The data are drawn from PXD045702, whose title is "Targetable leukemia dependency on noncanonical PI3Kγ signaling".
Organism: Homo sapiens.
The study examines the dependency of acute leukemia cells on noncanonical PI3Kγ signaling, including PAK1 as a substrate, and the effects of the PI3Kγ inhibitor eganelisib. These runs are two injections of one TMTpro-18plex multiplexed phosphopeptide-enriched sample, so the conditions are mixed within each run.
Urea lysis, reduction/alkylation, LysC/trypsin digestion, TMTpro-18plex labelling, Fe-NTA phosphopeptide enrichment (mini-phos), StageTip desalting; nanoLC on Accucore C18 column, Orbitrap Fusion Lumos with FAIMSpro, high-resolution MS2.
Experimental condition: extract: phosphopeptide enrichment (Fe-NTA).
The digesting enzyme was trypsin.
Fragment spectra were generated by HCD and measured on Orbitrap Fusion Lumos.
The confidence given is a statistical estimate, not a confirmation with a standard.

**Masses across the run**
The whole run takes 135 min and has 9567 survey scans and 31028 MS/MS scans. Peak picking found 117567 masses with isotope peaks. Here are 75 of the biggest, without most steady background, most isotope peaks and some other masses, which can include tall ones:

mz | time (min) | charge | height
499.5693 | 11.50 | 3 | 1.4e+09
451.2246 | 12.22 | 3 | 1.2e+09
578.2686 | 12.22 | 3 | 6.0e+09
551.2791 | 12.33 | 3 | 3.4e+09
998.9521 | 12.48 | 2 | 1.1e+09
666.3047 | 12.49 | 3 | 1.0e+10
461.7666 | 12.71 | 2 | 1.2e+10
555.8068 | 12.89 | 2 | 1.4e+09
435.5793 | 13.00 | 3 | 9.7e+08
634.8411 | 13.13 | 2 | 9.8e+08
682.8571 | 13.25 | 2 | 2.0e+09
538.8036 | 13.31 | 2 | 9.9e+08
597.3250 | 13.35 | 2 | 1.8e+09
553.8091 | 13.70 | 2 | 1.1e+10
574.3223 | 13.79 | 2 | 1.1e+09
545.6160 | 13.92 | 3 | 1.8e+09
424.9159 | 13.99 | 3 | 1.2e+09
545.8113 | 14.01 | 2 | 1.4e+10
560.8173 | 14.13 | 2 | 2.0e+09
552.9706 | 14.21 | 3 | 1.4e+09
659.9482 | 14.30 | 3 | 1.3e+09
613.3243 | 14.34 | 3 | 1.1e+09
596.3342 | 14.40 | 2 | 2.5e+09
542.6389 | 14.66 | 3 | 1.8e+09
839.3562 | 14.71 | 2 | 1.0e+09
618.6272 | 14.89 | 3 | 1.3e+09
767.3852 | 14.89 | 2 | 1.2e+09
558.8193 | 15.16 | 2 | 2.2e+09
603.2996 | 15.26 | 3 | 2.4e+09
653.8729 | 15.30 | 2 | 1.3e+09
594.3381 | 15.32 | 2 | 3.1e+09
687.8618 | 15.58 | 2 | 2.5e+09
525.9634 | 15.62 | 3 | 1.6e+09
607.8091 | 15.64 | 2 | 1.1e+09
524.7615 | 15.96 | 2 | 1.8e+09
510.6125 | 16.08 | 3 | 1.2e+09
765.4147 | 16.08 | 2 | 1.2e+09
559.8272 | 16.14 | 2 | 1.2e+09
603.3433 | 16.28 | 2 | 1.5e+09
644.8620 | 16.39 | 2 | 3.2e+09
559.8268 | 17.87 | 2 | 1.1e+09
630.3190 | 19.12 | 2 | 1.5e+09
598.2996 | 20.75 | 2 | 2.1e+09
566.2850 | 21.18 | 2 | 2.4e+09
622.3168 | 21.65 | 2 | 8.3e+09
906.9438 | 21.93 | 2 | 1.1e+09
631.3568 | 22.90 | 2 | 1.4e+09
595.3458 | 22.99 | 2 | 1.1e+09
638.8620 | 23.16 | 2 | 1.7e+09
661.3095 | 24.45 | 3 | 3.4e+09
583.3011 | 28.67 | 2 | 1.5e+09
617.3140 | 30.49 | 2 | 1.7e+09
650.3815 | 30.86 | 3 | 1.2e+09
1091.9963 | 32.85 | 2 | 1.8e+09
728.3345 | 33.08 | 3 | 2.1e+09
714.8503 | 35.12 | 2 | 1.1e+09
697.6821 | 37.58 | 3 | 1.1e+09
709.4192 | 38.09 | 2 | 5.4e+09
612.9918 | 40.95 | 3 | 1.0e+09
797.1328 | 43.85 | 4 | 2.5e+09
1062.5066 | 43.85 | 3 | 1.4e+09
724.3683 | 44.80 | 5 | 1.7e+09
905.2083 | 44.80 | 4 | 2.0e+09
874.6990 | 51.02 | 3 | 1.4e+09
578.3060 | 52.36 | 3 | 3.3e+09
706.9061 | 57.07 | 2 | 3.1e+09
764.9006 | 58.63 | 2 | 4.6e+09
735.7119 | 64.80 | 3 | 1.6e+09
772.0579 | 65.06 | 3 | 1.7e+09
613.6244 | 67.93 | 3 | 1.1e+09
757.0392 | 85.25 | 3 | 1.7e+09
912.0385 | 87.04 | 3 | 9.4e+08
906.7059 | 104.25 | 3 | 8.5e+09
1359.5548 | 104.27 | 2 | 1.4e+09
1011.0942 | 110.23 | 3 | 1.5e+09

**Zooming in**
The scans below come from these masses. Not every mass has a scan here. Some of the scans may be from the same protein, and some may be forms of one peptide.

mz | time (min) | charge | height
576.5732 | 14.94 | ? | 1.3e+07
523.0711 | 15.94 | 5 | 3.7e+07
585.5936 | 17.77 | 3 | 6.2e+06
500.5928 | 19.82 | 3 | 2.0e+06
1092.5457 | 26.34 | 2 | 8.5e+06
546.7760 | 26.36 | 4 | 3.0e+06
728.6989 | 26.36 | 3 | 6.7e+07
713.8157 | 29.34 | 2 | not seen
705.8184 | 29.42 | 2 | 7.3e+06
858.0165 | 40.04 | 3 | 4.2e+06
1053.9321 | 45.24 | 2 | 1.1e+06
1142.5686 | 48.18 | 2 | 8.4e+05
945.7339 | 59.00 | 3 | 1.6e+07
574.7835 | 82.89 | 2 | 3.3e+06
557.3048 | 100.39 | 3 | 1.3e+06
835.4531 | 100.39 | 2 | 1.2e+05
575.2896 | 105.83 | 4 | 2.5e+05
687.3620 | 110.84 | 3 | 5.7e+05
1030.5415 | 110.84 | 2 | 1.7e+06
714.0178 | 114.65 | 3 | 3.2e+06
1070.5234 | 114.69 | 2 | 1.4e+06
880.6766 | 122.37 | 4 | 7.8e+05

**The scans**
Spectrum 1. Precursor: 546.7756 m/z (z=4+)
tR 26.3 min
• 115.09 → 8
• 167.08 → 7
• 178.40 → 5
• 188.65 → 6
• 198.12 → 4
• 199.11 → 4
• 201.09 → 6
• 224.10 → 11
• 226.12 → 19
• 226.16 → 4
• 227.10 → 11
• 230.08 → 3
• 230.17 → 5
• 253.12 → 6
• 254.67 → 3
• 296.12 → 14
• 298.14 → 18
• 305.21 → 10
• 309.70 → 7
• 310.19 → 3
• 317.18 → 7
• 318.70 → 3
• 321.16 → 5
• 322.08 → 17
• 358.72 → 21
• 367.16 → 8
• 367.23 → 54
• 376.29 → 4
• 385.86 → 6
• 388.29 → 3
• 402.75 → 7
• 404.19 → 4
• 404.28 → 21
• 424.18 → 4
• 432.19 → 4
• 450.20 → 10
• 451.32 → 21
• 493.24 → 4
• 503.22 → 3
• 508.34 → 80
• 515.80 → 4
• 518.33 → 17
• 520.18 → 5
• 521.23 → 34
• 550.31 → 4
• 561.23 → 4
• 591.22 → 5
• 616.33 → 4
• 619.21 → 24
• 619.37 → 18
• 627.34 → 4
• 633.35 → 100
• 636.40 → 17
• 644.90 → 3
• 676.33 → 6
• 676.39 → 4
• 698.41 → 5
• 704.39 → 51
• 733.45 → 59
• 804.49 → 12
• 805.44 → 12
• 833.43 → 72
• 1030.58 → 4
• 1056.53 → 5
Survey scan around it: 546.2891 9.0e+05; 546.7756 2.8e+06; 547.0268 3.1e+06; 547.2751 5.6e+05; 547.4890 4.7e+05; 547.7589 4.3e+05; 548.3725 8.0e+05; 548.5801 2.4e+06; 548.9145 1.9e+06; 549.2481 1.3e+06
Match: [TMTpro]-VNDAEPGS[Phospho]PEAPQGK[TMTpro]
Probability: 99%
Peak annotations:
  451.32 y1
  226.16 y1^2
  508.34 y2
  254.67 y2^2
  636.40 y3
  318.70 y3^2
  733.45 y4
  367.23 y4^2
  804.49 y5
  402.75 y5^2
  1030.58 y7
  515.80 y7^2
  676.33 y10^2
  404.28 b1
  518.33 b2
  633.35 b3
  704.39 b4
  833.43 b5
  619.37 y3-NH3
  310.19 y3-NH3^2
  358.72 y4-NH3^2
  550.31 y8-H3PO4^2
  627.34 y10-H3PO4^2
  616.33 b3-NH3
  1056.53 b8-H3PO4
  376.29 a1
  676.39 a4
  805.44 a5
  198.12 int(PQ-CO)
  199.11 int(EP-CO)
  201.09 int(AE)
  226.12 int(PQ)
  227.10 int(EP)
  230.08 int(ND)
  298.14 int(AEP)
  322.08 int(PGS[Phospho])
  619.21 int(PGS[Phospho]PEA)
  305.21 tag ion

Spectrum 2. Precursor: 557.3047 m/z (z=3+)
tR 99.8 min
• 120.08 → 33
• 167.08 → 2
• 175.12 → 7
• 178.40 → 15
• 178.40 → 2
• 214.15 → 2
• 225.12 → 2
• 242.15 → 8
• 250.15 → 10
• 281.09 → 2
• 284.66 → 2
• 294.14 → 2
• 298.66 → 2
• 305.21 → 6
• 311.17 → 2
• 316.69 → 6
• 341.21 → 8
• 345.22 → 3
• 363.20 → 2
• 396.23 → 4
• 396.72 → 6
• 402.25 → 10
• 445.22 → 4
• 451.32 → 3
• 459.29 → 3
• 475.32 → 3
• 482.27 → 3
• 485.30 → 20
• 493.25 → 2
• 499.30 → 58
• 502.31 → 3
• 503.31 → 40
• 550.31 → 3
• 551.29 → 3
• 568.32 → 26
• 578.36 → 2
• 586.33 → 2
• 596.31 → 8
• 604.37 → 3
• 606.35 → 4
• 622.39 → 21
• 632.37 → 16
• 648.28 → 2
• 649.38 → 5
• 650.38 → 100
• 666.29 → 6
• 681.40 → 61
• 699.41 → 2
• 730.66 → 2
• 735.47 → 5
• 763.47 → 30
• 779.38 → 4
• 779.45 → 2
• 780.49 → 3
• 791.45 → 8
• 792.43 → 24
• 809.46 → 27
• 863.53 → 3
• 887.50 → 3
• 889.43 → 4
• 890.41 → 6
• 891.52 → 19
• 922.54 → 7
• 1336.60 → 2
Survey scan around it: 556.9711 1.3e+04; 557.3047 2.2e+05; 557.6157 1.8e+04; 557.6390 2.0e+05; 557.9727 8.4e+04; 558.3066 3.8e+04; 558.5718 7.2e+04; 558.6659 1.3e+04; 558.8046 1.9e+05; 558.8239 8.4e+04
Match: [TMTpro]-PTFLQLS[Phospho]PGGLR
Probability: 99%
Peak annotations:
  175.12 y1
  345.22 y3
  402.25 y4
  499.30 y5
  250.15 y5^2
  666.29 y6
  779.38 y7
  503.31 b2
  650.38 b3
  763.47 b4
  891.52 b5
  482.27 y5-NH3
  568.32 y6-H3PO4
  648.28 y6-H2O
  284.66 y6-H3PO4^2
  681.40 y7-H3PO4
  341.21 y7-H3PO4^2
  809.46 y8-H3PO4
  889.43 y8-H2O
  890.41 y8-NH3
  445.22 y8-H2O^2
  922.54 y9-H3PO4
  485.30 b2-H2O
  632.37 b3-H2O
  475.32 a2
  622.39 a3
  735.47 a4
  863.53 a5
  214.15 int(LQ-CO)
  242.15 int(LQ)
  281.09 int(LS[Phospho])
  120.08 imm F
  305.21 tag ion

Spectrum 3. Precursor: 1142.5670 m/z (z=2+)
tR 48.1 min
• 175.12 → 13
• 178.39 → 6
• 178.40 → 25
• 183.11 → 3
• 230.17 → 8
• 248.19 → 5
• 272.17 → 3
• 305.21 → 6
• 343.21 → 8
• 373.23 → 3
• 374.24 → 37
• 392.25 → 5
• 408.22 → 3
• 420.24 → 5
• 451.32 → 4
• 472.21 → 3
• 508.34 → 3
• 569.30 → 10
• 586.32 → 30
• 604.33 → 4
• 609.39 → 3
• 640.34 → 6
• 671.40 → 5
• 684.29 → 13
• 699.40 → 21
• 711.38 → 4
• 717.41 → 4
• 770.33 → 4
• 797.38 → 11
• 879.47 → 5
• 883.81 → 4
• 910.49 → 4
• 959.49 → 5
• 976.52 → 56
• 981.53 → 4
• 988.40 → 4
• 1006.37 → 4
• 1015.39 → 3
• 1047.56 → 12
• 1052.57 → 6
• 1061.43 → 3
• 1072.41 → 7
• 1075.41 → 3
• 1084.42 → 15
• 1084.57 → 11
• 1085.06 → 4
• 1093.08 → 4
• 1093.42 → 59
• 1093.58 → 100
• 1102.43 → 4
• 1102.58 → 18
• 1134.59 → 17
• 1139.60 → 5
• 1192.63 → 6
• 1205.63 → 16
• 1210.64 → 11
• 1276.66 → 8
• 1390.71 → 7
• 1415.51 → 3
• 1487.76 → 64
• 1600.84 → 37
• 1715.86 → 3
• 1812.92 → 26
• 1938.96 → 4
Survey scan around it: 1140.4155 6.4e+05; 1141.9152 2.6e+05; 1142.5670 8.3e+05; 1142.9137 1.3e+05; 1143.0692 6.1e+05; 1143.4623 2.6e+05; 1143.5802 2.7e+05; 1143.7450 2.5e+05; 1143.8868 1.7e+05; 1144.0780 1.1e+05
Match: [TMTpro]-S[Phospho]PDLPNAASAPPAAAPEAPR
Probability: 99%
Peak annotations:
  175.12 y1
  272.17 y2
  343.21 y3
  569.30 y5
  640.34 y6
  711.38 y7
  879.47 y9
  976.52 y10
  1047.56 y11
  1134.59 y12
  1205.63 y13
  1276.66 y14
  1390.71 y15
  1487.76 y16
  1600.84 y17
  1812.92 y19
  472.21 b1
  684.29 b3
  797.38 b4
  959.49 y10-NH3
  586.32 b3-H3PO4
  699.40 b4-H3PO4
  910.49 b6-H3PO4
  981.53 b7-H3PO4
  1052.57 b8-H3PO4
  1139.60 b9-H3PO4
  1210.64 b10-H3PO4
  1093.58 precursor-H3PO4^2
  408.22 int(PPAAA)
  305.21 tag ion

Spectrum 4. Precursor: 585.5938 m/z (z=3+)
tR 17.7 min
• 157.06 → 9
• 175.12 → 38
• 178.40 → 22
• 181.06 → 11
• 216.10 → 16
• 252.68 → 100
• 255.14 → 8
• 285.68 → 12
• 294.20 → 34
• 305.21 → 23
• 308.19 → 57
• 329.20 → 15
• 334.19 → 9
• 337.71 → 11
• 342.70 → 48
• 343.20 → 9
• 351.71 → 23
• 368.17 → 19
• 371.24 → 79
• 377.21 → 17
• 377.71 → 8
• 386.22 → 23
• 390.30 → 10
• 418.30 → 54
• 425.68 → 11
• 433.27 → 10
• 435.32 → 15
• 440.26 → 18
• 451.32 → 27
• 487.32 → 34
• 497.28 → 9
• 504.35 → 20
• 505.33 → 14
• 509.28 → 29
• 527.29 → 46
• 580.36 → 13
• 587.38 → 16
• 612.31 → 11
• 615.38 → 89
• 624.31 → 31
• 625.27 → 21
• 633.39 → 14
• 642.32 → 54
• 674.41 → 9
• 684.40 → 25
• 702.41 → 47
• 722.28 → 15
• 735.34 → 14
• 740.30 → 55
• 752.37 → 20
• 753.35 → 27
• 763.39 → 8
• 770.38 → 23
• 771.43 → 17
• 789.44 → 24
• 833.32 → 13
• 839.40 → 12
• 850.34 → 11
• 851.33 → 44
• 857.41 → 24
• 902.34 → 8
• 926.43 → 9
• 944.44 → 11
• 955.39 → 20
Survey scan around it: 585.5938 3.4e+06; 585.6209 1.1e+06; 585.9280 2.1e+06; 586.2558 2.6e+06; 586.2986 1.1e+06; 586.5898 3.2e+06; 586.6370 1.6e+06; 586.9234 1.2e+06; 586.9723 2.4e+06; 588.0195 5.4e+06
Match: [TMTpro]-LSQS[Phospho]SQDSS[Phospho]PVR
Probability: 75%
Could also be: [TMTpro]-LS[Phospho]QSSQDSS[Phospho]PVR (confidence 20%)
The fragments leave the site open.
Peak annotations, taking the likeliest candidate:
  175.12 y1
  371.24 y3
  625.27 y5
  740.30 y6
  955.39 y8
  418.30 b1
  505.33 b2
  633.39 b3
  440.26 y4-H3PO4
  527.29 y5-H3PO4
  642.32 y6-H3PO4
  722.28 y6-H2O
  770.38 y7-H3PO4
  850.34 y7-H2O
  851.33 y7-NH3
  425.68 y7-H2O^2
  857.41 y8-H3PO4
  487.32 b2-H2O
  615.38 b3-H2O
  702.41 b4-H3PO4
  789.44 b5-H3PO4
  390.30 a1
  216.10 int(SQ)
  305.21 tag ion

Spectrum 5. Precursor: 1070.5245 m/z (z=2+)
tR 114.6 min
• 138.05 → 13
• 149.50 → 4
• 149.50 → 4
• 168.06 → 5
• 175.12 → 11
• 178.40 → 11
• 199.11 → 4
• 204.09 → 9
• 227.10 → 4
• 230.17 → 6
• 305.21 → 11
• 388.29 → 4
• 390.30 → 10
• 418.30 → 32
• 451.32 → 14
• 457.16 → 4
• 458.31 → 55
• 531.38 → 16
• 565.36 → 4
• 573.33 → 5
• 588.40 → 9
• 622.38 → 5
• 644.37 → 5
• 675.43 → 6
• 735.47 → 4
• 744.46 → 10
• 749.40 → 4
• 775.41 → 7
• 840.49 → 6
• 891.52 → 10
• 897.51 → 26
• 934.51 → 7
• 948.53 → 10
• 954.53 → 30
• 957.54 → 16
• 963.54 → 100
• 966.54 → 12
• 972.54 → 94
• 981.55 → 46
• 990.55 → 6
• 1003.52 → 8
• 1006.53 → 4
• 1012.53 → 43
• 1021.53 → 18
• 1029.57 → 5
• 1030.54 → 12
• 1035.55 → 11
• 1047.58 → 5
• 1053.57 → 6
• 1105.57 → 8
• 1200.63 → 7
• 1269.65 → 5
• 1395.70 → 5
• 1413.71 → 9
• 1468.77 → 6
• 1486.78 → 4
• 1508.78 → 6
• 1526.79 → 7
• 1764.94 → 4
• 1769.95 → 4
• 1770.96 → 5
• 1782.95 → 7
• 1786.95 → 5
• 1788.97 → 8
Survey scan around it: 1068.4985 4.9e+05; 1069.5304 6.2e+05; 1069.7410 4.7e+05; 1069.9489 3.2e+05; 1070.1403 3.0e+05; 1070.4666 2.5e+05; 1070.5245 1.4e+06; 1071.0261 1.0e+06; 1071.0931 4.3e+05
Match: [TMTpro]-LLGSS[Phospho]FSS[Phospho]GPVADGIIR
Probability: 90%
Peak annotations:
  175.12 y1
  458.31 y4
  573.33 y5
  644.37 y6
  840.49 y8
  897.51 y9
  418.30 b1
  531.38 b2
  588.40 b3
  675.43 b4
  966.54 y10-H3PO4
  1053.57 y11-H3PO4
  1200.63 y12-H3PO4
  744.46 b5-H3PO4
  891.52 b6-H3PO4
  390.30 a1
  1021.53 precursor-H3PO4^2
  305.21 tag ion

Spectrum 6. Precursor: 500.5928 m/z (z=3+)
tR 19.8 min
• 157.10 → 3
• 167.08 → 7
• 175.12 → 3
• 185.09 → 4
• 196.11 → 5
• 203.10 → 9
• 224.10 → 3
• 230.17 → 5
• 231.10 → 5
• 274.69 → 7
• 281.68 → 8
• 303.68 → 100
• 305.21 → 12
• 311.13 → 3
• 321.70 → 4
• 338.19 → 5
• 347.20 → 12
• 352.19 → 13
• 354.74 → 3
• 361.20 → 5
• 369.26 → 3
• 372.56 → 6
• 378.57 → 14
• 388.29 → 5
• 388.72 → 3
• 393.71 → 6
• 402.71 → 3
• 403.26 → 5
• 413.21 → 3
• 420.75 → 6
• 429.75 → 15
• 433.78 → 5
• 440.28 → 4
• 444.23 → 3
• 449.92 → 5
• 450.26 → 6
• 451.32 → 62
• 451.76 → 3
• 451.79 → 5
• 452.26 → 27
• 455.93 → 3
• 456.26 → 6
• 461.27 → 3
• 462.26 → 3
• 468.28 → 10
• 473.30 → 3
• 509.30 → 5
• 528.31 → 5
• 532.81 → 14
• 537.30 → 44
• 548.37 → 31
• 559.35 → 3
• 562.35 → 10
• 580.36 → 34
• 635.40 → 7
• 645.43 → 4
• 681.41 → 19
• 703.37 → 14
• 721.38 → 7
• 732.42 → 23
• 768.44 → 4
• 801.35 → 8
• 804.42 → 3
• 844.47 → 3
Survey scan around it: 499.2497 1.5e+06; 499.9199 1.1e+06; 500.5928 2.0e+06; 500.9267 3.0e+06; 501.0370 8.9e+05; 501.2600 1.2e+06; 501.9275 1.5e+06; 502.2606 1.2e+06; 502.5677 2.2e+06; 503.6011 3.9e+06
Match: [TMTpro]-YS[Phospho]PSTEK[TMTpro]
Probability: 99%
Peak annotations:
  451.32 y1
  580.36 y2
  681.41 y3
  768.44 y4
  468.28 b1
  562.35 y2-H2O
  281.68 y2-H2O^2
  537.30 b2-H3PO4
  721.38 b4-H3PO4
  801.35 b4-H2O
  440.28 a1
  305.21 tag ion

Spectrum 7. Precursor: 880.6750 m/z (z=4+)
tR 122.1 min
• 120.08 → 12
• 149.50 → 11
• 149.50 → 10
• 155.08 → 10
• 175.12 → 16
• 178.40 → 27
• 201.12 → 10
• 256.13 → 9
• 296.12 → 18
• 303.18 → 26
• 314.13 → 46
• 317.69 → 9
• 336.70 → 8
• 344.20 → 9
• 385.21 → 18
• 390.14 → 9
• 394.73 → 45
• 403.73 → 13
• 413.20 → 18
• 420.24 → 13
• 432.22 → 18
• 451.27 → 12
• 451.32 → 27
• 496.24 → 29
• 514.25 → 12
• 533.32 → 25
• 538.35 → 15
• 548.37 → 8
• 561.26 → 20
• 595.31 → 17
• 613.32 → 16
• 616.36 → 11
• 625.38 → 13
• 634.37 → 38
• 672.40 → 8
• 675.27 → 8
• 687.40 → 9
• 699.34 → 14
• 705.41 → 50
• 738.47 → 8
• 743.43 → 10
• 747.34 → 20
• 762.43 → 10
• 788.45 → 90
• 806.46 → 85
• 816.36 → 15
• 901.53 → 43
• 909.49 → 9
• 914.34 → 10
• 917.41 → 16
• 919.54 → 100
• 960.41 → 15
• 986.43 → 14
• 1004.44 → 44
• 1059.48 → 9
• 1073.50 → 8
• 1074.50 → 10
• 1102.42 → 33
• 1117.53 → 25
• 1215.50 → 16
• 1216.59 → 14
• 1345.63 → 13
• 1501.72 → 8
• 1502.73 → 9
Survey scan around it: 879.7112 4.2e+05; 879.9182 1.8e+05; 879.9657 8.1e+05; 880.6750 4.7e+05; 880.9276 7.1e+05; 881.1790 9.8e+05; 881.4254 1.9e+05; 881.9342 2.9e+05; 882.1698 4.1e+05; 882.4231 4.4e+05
Match: [TMTpro]-DLTATLPTDVTVTC[Carbamidomethyl]QGVEVLSTS[Phospho]WEEQR
Probability: 99%
Peak annotations:
  175.12 y1
  303.18 y2
  432.22 y3
  561.26 y4
  747.34 y5
  914.34 y6
  1102.42 y8
  1215.50 y9
  420.24 b1
  533.32 b2
  634.37 b3
  705.41 b4
  806.46 b5
  919.54 b6
  816.36 y6-H3PO4
  917.41 y7-H3PO4
  1004.44 y8-H3PO4
  1117.53 y9-H3PO4
  1216.59 y10-H3PO4
  1345.63 y11-H3PO4
  1501.72 y13-H3PO4
  616.36 b3-H2O
  687.40 b4-H2O
  788.45 b5-H2O
  901.53 b6-H2O
  201.12 int(VT)
  296.12 int(PTD-H2O)
  314.13 int(PTD)
  385.21 int(GVEV)
  390.14 int(TC[Carbamidomethyl]Q)
  413.20 int(PTDV)
  514.25 int(PTDVT)
  613.32 int(PTDVTV)
  1502.73 y13-H3PO4+i

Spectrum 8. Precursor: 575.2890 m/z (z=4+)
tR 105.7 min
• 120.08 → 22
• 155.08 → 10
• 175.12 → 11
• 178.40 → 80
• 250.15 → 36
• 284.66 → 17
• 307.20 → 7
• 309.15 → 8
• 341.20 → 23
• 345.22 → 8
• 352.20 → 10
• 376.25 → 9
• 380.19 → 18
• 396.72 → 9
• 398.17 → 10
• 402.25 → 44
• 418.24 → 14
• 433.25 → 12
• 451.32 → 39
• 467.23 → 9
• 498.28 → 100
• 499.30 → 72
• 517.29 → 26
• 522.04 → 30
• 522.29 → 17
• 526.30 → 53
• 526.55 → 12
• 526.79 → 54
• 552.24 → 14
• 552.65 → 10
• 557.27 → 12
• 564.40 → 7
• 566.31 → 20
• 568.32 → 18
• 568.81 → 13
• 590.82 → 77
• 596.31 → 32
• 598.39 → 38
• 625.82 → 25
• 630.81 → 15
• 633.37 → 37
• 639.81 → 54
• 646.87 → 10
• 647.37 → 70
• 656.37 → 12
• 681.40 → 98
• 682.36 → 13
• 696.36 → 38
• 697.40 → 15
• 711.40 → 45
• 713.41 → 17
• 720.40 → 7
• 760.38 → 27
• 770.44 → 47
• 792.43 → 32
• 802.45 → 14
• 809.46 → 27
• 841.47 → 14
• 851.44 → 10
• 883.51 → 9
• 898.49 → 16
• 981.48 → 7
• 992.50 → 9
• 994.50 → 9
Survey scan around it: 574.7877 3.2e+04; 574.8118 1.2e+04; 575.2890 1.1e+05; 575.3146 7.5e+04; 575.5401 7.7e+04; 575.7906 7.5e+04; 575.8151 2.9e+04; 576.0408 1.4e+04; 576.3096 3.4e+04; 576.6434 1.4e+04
Relative to scan 2, this peptide measures about 628.23 Da heavier. Shared peaks include scan 2's y1, y3, y4, y5 and y5^2.
Match: [TMTpro]-AS[Phospho]FSRPTFLQLS[Phospho]PGGLR
Probability: 75%
Could also be: [TMTpro]-ASFS[Phospho]RPTFLQLS[Phospho]PGGLR (confidence 20%)
The fragments leave the site open.
Peak annotations, taking the likeliest candidate:
  175.12 y1
  345.22 y3
  402.25 y4
  499.30 y5
  250.15 y5^2
  376.25 b1
  467.23 b5^2
  639.81 b8^2
  696.36 b9^2
  760.38 b10^2
  568.32 y6-H3PO4
  284.66 y6-H3PO4^2
  681.40 y7-H3PO4
  341.20 y7-H3PO4^2
  809.46 y8-H3PO4
  625.82 y11-H2O^2
  418.24 b5-H3PO4^2
  517.29 b7-H3PO4^2
  557.27 b7-H2O^2
  590.82 b8-H3PO4^2
  630.81 b8-H2O^2
  647.37 b9-H3PO4^2
  711.40 b10-H3PO4^2
  851.44 b12-H3PO4^2
  155.08 int(PG)
  120.08 imm F

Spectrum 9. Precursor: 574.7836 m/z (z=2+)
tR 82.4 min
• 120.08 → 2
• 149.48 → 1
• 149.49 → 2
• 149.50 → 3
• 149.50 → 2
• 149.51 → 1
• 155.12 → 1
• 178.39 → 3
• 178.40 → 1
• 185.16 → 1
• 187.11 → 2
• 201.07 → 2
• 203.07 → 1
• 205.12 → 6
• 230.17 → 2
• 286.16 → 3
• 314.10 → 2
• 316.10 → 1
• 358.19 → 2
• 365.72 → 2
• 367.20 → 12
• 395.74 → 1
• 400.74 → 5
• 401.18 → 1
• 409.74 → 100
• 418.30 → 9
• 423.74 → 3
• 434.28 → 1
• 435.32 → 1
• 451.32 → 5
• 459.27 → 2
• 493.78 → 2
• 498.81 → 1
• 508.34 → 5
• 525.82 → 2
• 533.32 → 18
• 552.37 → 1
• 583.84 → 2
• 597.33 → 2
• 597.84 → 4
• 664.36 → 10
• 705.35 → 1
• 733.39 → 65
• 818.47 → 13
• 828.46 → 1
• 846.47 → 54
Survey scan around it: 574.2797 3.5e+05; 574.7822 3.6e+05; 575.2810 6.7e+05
Match: [TMTpro]-LDMS[Phospho]LVS
Probability: 99%
Peak annotations:
  205.12 y2
  418.30 b1
  533.32 b2
  664.36 b3
  187.11 y2-H2O
  733.39 b4-H3PO4
  846.47 b5-H3PO4

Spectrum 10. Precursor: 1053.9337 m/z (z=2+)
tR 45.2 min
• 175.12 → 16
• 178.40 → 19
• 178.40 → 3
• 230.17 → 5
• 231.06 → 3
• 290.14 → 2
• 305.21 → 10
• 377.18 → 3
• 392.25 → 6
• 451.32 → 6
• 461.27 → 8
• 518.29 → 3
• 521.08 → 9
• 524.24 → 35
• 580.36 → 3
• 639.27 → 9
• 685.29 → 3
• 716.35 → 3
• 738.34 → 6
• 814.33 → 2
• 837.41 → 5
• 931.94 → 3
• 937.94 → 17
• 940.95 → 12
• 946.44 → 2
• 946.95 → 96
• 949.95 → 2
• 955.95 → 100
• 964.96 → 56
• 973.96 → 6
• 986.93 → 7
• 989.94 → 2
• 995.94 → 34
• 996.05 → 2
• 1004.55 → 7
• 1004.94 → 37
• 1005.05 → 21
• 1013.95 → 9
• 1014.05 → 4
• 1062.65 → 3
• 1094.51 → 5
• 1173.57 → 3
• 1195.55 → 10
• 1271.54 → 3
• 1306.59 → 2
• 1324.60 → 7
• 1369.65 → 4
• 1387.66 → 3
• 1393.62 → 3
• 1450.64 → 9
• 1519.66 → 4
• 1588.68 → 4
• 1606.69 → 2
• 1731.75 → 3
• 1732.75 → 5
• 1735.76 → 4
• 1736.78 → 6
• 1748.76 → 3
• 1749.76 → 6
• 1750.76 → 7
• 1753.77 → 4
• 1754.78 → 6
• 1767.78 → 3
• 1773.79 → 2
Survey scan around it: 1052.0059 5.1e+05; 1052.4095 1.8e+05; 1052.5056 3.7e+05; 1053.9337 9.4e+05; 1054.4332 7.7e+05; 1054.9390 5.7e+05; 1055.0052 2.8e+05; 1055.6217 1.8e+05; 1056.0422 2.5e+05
Match: [TMTpro]-SS[Phospho]GS[Phospho]ETEQVVDFSDR
Probability: 95%
Peak annotations:
  175.12 y1
  290.14 y2
  377.18 y3
  524.24 y4
  639.27 y5
  738.34 y6
  837.41 y7
  1094.51 y9
  1195.55 y10
  1324.60 y11
  392.25 b1
  1306.59 y11-H2O
  1393.62 y12-H3PO4
  1450.64 y13-H3PO4
  461.27 b2-H3PO4
  518.29 b3-H3PO4
  685.29 b4-H3PO4
  814.33 b5-H3PO4
  1271.54 b9-H3PO4
  1004.94 precursor-H3PO4^2
  305.21 tag ion

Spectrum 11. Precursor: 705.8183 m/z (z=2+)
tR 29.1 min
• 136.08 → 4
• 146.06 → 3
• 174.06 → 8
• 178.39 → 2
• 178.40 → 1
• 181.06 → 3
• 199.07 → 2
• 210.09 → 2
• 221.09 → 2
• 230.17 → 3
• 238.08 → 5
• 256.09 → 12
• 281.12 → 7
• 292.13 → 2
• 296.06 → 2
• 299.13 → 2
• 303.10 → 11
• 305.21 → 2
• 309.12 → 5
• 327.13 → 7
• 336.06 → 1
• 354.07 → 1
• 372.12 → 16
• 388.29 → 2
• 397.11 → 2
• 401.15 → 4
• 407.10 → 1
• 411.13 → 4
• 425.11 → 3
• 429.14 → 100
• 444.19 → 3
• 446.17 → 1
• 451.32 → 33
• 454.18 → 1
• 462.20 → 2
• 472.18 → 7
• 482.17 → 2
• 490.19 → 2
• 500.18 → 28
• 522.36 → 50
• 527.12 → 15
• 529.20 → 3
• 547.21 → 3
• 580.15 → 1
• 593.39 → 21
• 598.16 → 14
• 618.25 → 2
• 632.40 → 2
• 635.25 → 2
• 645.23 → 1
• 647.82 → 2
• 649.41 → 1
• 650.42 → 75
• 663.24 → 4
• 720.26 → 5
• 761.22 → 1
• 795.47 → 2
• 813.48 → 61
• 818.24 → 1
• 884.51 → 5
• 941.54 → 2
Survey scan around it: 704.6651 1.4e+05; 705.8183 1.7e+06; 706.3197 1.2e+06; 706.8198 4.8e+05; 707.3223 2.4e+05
Match: [Acetyl]-MES[Phospho]GAYGAAK[TMTpro]
Probability: 99%
Peak annotations:
  451.32 y1
  522.36 y2
  593.39 y3
  650.42 y4
  813.48 y5
  884.51 y6
  941.54 y7
  174.06 b1
  303.10 b2
  527.12 b4
  598.16 b5
  761.22 b6
  818.24 b7
  632.40 y4-H2O
  372.12 b3-H3PO4
  429.14 b4-H3PO4
  500.18 b5-H3PO4
  580.15 b5-H2O
  663.24 b6-H3PO4
  720.26 b7-H3PO4
  146.06 a1
  221.09 int(YG)
  292.13 int(GAY)
  296.06 int(S[Phospho]GA)
  336.06 int(ES[Phospho]G-H2O)
  354.07 int(ES[Phospho]G)
  425.11 int(ES[Phospho]GA)
  136.08 imm Y
  305.21 tag ion

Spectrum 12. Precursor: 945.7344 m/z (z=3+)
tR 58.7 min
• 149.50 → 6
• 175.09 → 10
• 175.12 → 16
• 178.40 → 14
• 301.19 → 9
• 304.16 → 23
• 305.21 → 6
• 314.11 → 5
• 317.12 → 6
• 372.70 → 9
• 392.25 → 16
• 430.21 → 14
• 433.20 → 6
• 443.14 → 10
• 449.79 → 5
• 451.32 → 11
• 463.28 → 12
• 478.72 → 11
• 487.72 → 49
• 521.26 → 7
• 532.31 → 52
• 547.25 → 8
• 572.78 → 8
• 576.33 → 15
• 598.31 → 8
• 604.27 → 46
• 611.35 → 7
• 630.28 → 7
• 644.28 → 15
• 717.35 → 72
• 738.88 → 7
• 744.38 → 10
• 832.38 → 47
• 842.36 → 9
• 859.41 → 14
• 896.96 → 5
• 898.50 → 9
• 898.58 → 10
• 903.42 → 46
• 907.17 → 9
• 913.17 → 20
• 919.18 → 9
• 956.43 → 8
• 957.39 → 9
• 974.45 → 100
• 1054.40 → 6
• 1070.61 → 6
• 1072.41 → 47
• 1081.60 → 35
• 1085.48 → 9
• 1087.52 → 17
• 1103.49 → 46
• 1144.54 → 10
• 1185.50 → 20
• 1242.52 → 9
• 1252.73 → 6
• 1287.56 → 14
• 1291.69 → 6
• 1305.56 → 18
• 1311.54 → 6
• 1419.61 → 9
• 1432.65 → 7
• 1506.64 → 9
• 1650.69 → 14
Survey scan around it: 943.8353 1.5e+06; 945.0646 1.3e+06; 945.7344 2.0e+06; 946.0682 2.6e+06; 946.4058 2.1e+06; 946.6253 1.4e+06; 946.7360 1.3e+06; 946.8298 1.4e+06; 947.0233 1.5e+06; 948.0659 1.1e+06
Match: unassigned

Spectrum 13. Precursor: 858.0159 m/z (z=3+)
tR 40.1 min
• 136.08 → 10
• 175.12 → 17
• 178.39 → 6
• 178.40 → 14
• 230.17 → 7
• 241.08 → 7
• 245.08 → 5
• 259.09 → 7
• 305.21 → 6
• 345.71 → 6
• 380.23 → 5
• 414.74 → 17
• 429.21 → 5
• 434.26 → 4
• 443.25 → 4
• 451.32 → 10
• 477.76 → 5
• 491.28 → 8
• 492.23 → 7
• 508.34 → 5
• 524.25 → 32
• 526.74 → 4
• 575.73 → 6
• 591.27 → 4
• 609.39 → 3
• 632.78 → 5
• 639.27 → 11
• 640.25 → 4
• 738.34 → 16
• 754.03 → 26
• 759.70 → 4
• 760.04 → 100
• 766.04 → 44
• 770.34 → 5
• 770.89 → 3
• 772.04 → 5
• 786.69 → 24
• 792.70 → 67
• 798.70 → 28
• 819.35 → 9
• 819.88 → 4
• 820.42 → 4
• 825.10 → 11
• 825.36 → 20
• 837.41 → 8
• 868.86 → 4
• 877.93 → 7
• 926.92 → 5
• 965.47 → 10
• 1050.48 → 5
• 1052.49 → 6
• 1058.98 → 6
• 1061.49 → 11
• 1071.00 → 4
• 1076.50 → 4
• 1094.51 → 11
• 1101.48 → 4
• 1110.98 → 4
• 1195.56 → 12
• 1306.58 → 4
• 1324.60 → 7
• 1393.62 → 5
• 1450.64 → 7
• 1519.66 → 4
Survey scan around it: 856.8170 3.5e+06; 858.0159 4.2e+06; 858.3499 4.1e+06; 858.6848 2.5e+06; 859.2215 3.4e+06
Against scan 10, this peptide measures about 465.17 Da heavier. Shared peaks include that scan's y1, y4, y5, y6, y7, y9, y10 and y11.
Match: [TMTpro]-QTRS[Phospho]S[Phospho]GS[Phospho]ETEQVVDFSDR
Probability: 90%
Peak annotations:
  175.12 y1
  524.25 y4
  639.27 y5
  738.34 y6
  837.41 y7
  965.47 y8
  1094.51 y9
  1195.56 y10
  1324.60 y11
  345.71 b3^2
  429.21 b4^2
  1076.50 y9-H2O
  1306.58 y11-H2O
  1393.62 y12-H3PO4
  1450.64 y13-H3PO4
  380.23 b4-H3PO4^2
  492.23 b6-H3PO4^2
  575.73 b7-H3PO4^2
  640.25 b8-H3PO4^2
  868.86 b12-H3PO4^2
  825.36 precursor-H3PO4^3
  305.21 tag ion

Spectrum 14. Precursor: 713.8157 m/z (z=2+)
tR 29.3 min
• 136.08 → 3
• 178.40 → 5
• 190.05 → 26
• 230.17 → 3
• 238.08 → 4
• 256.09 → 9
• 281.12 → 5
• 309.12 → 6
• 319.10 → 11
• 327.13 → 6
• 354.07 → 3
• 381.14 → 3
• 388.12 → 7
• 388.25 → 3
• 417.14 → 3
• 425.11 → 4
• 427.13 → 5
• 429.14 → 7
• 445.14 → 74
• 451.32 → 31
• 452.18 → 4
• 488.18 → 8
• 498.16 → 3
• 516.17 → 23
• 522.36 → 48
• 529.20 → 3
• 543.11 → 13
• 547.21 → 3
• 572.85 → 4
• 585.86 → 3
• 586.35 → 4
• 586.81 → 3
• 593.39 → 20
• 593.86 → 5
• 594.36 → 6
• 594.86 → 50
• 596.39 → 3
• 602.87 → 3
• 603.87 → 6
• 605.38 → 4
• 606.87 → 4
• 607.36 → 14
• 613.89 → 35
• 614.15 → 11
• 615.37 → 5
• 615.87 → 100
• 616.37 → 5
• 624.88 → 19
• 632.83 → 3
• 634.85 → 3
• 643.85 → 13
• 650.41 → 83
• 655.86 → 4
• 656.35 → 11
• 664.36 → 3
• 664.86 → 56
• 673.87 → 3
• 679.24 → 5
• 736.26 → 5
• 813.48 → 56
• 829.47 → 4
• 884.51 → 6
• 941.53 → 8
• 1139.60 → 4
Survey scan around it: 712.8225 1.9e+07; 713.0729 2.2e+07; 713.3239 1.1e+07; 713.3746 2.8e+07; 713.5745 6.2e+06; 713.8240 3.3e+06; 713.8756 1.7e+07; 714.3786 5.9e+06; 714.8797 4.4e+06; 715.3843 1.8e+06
Against scan 11, the neutral mass is about 15.99 Da heavier. Recurring here: that scan's y1, y2, y3, y4, y5 and y6. Moved by the same mass: scan 11's b1 to 190.05, b2 to 319.10, b4 to 543.11, b5 to 614.15.
Match: [Acetyl]-M[Oxidation]ES[Phospho]GAYGAAK[TMTpro]
Probability: 99%
Peak annotations:
  451.32 y1
  522.36 y2
  593.39 y3
  650.41 y4
  813.48 y5
  884.51 y6
  190.05 b1
  319.10 b2
  543.11 b4
  614.15 b5
  1139.60 y9-H3PO4
  388.12 b3-H3PO4
  445.14 b4-H3PO4
  516.17 b5-H3PO4
  679.24 b6-H3PO4
  736.26 b7-H3PO4
  354.07 int(ES[Phospho]G)
  425.11 int(ES[Phospho]GA)
  136.08 imm Y

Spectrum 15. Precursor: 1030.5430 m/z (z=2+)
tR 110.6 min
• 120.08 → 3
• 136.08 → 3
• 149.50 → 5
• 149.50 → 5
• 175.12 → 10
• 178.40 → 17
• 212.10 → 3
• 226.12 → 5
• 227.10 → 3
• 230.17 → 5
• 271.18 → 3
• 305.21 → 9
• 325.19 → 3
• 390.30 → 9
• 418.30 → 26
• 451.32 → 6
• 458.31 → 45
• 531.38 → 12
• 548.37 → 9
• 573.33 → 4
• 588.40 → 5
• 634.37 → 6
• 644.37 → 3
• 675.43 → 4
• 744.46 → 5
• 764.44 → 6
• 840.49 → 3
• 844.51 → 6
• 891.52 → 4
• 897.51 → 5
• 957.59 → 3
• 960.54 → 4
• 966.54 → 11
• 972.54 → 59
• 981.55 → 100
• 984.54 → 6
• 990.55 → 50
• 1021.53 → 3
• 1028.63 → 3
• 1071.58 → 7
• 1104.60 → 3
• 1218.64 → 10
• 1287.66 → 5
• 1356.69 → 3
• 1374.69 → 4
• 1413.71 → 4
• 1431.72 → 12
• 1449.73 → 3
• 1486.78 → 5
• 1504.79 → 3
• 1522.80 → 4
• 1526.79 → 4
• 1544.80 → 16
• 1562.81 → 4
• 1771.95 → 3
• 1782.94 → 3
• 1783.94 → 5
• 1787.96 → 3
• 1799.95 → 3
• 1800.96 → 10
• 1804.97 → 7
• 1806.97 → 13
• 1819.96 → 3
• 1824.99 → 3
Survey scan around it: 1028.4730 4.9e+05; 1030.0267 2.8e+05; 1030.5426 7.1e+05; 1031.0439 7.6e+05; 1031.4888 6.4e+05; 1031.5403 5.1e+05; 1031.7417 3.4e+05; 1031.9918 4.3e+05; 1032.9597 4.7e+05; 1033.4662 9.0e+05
Compared with scan 5, this peptide measures about 79.96 Da lighter. The peaks in common include that scan's b3, b4, y1, y4, y5, y6, y8 and y9.
Match: [TMTpro]-LLGSS[Phospho]FSSGPVADGIIR
Probability: 98%
Peak annotations:
  175.12 y1
  458.31 y4
  573.33 y5
  644.37 y6
  840.49 y8
  897.51 y9
  984.54 y10
  1071.58 y11
  1218.64 y12
  418.30 b1
  531.38 b2
  588.40 b3
  675.43 b4
  271.18 y2-NH3
  1287.66 y13-H3PO4
  1374.69 y14-H3PO4
  1431.72 y15-H3PO4
  1544.80 y16-H3PO4
  744.46 b5-H3PO4
  891.52 b6-H3PO4
  1504.79 b13-H3PO4
  390.30 a1
  981.55 precursor-H3PO4^2
  1021.53 precursor-H2O^2
  325.19 int(GPVA)
  120.08 imm F
  305.21 tag ion

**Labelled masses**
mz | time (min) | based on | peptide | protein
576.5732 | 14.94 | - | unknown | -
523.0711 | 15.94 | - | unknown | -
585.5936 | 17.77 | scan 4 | [TMTpro]-LSQS[Phospho]SQDSS[Phospho]PVR (site uncertain) | KAT7
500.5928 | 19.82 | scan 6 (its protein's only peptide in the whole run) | [TMTpro]-YS[Phospho]PSTEK[TMTpro] | NRBF2 (rests on one peptide)
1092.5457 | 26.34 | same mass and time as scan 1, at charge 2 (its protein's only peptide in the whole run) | [TMTpro]-VNDAEPGS[Phospho]PEAPQGK[TMTpro] | DDX51 (rests on one peptide)
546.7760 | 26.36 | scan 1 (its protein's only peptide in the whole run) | [TMTpro]-VNDAEPGS[Phospho]PEAPQGK[TMTpro] | DDX51 (rests on one peptide)
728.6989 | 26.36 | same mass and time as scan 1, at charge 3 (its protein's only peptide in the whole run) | [TMTpro]-VNDAEPGS[Phospho]PEAPQGK[TMTpro] | DDX51 (rests on one peptide)
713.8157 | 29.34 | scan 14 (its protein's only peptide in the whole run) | [Acetyl]-M[Oxidation]ES[Phospho]GAYGAAK[TMTpro] | SYNGR2 (rests on one peptide)
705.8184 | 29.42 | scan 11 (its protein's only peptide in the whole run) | [Acetyl]-MES[Phospho]GAYGAAK[TMTpro] | SYNGR2 (rests on one peptide)
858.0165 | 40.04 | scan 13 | [TMTpro]-QTRS[Phospho]S[Phospho]GS[Phospho]ETEQVVDFSDR | KAT7
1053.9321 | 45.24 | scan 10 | [TMTpro]-SS[Phospho]GS[Phospho]ETEQVVDFSDR | KAT7
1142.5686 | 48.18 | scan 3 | [TMTpro]-S[Phospho]PDLPNAASAPPAAAPEAPR | PPM1J
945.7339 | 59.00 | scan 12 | unknown | -
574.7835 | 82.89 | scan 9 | [TMTpro]-LDMS[Phospho]LVS | CENPO
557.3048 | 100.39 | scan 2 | [TMTpro]-PTFLQLS[Phospho]PGGLR | PPM1J
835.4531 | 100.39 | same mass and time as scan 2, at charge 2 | [TMTpro]-PTFLQLS[Phospho]PGGLR | PPM1J
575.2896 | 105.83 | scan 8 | [TMTpro]-AS[Phospho]FSRPTFLQLS[Phospho]PGGLR (site uncertain) | PPM1J
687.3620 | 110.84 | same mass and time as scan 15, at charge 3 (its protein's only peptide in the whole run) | [TMTpro]-LLGSS[Phospho]FSSGPVADGIIR | SPRY2 (rests on one peptide)
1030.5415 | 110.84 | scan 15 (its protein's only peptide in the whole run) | [TMTpro]-LLGSS[Phospho]FSSGPVADGIIR | SPRY2 (rests on one peptide)
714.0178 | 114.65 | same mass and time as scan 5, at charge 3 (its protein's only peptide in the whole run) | [TMTpro]-LLGSS[Phospho]FSS[Phospho]GPVADGIIR | SPRY2 (rests on one peptide)
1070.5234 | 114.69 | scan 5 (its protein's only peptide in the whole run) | [TMTpro]-LLGSS[Phospho]FSS[Phospho]GPVADGIIR | SPRY2 (rests on one peptide)
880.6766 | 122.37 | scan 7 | [TMTpro]-DLTATLPTDVTVTC[Carbamidomethyl]QGVEVLSTS[Phospho]WEEQR | CENPO

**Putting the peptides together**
- Scans 2, 3 and 8: 3 peptides of Protein phosphatase 1J (PPM1J, Q5JR12). These scans cover residues 25-44 and 65-81 of its 505 residues.
- Scans 4, 10 and 13: 3 peptides of Histone acetyltransferase KAT7 (KAT7, O95251). These scans cover residues 49-60 and 96-113 of its 611 residues.
- Scans 7 and 9: 2 peptides of Centromere protein O (CENPO, Q9BU64). These scans cover residues 241-268 and 294-300 of its 300 residues.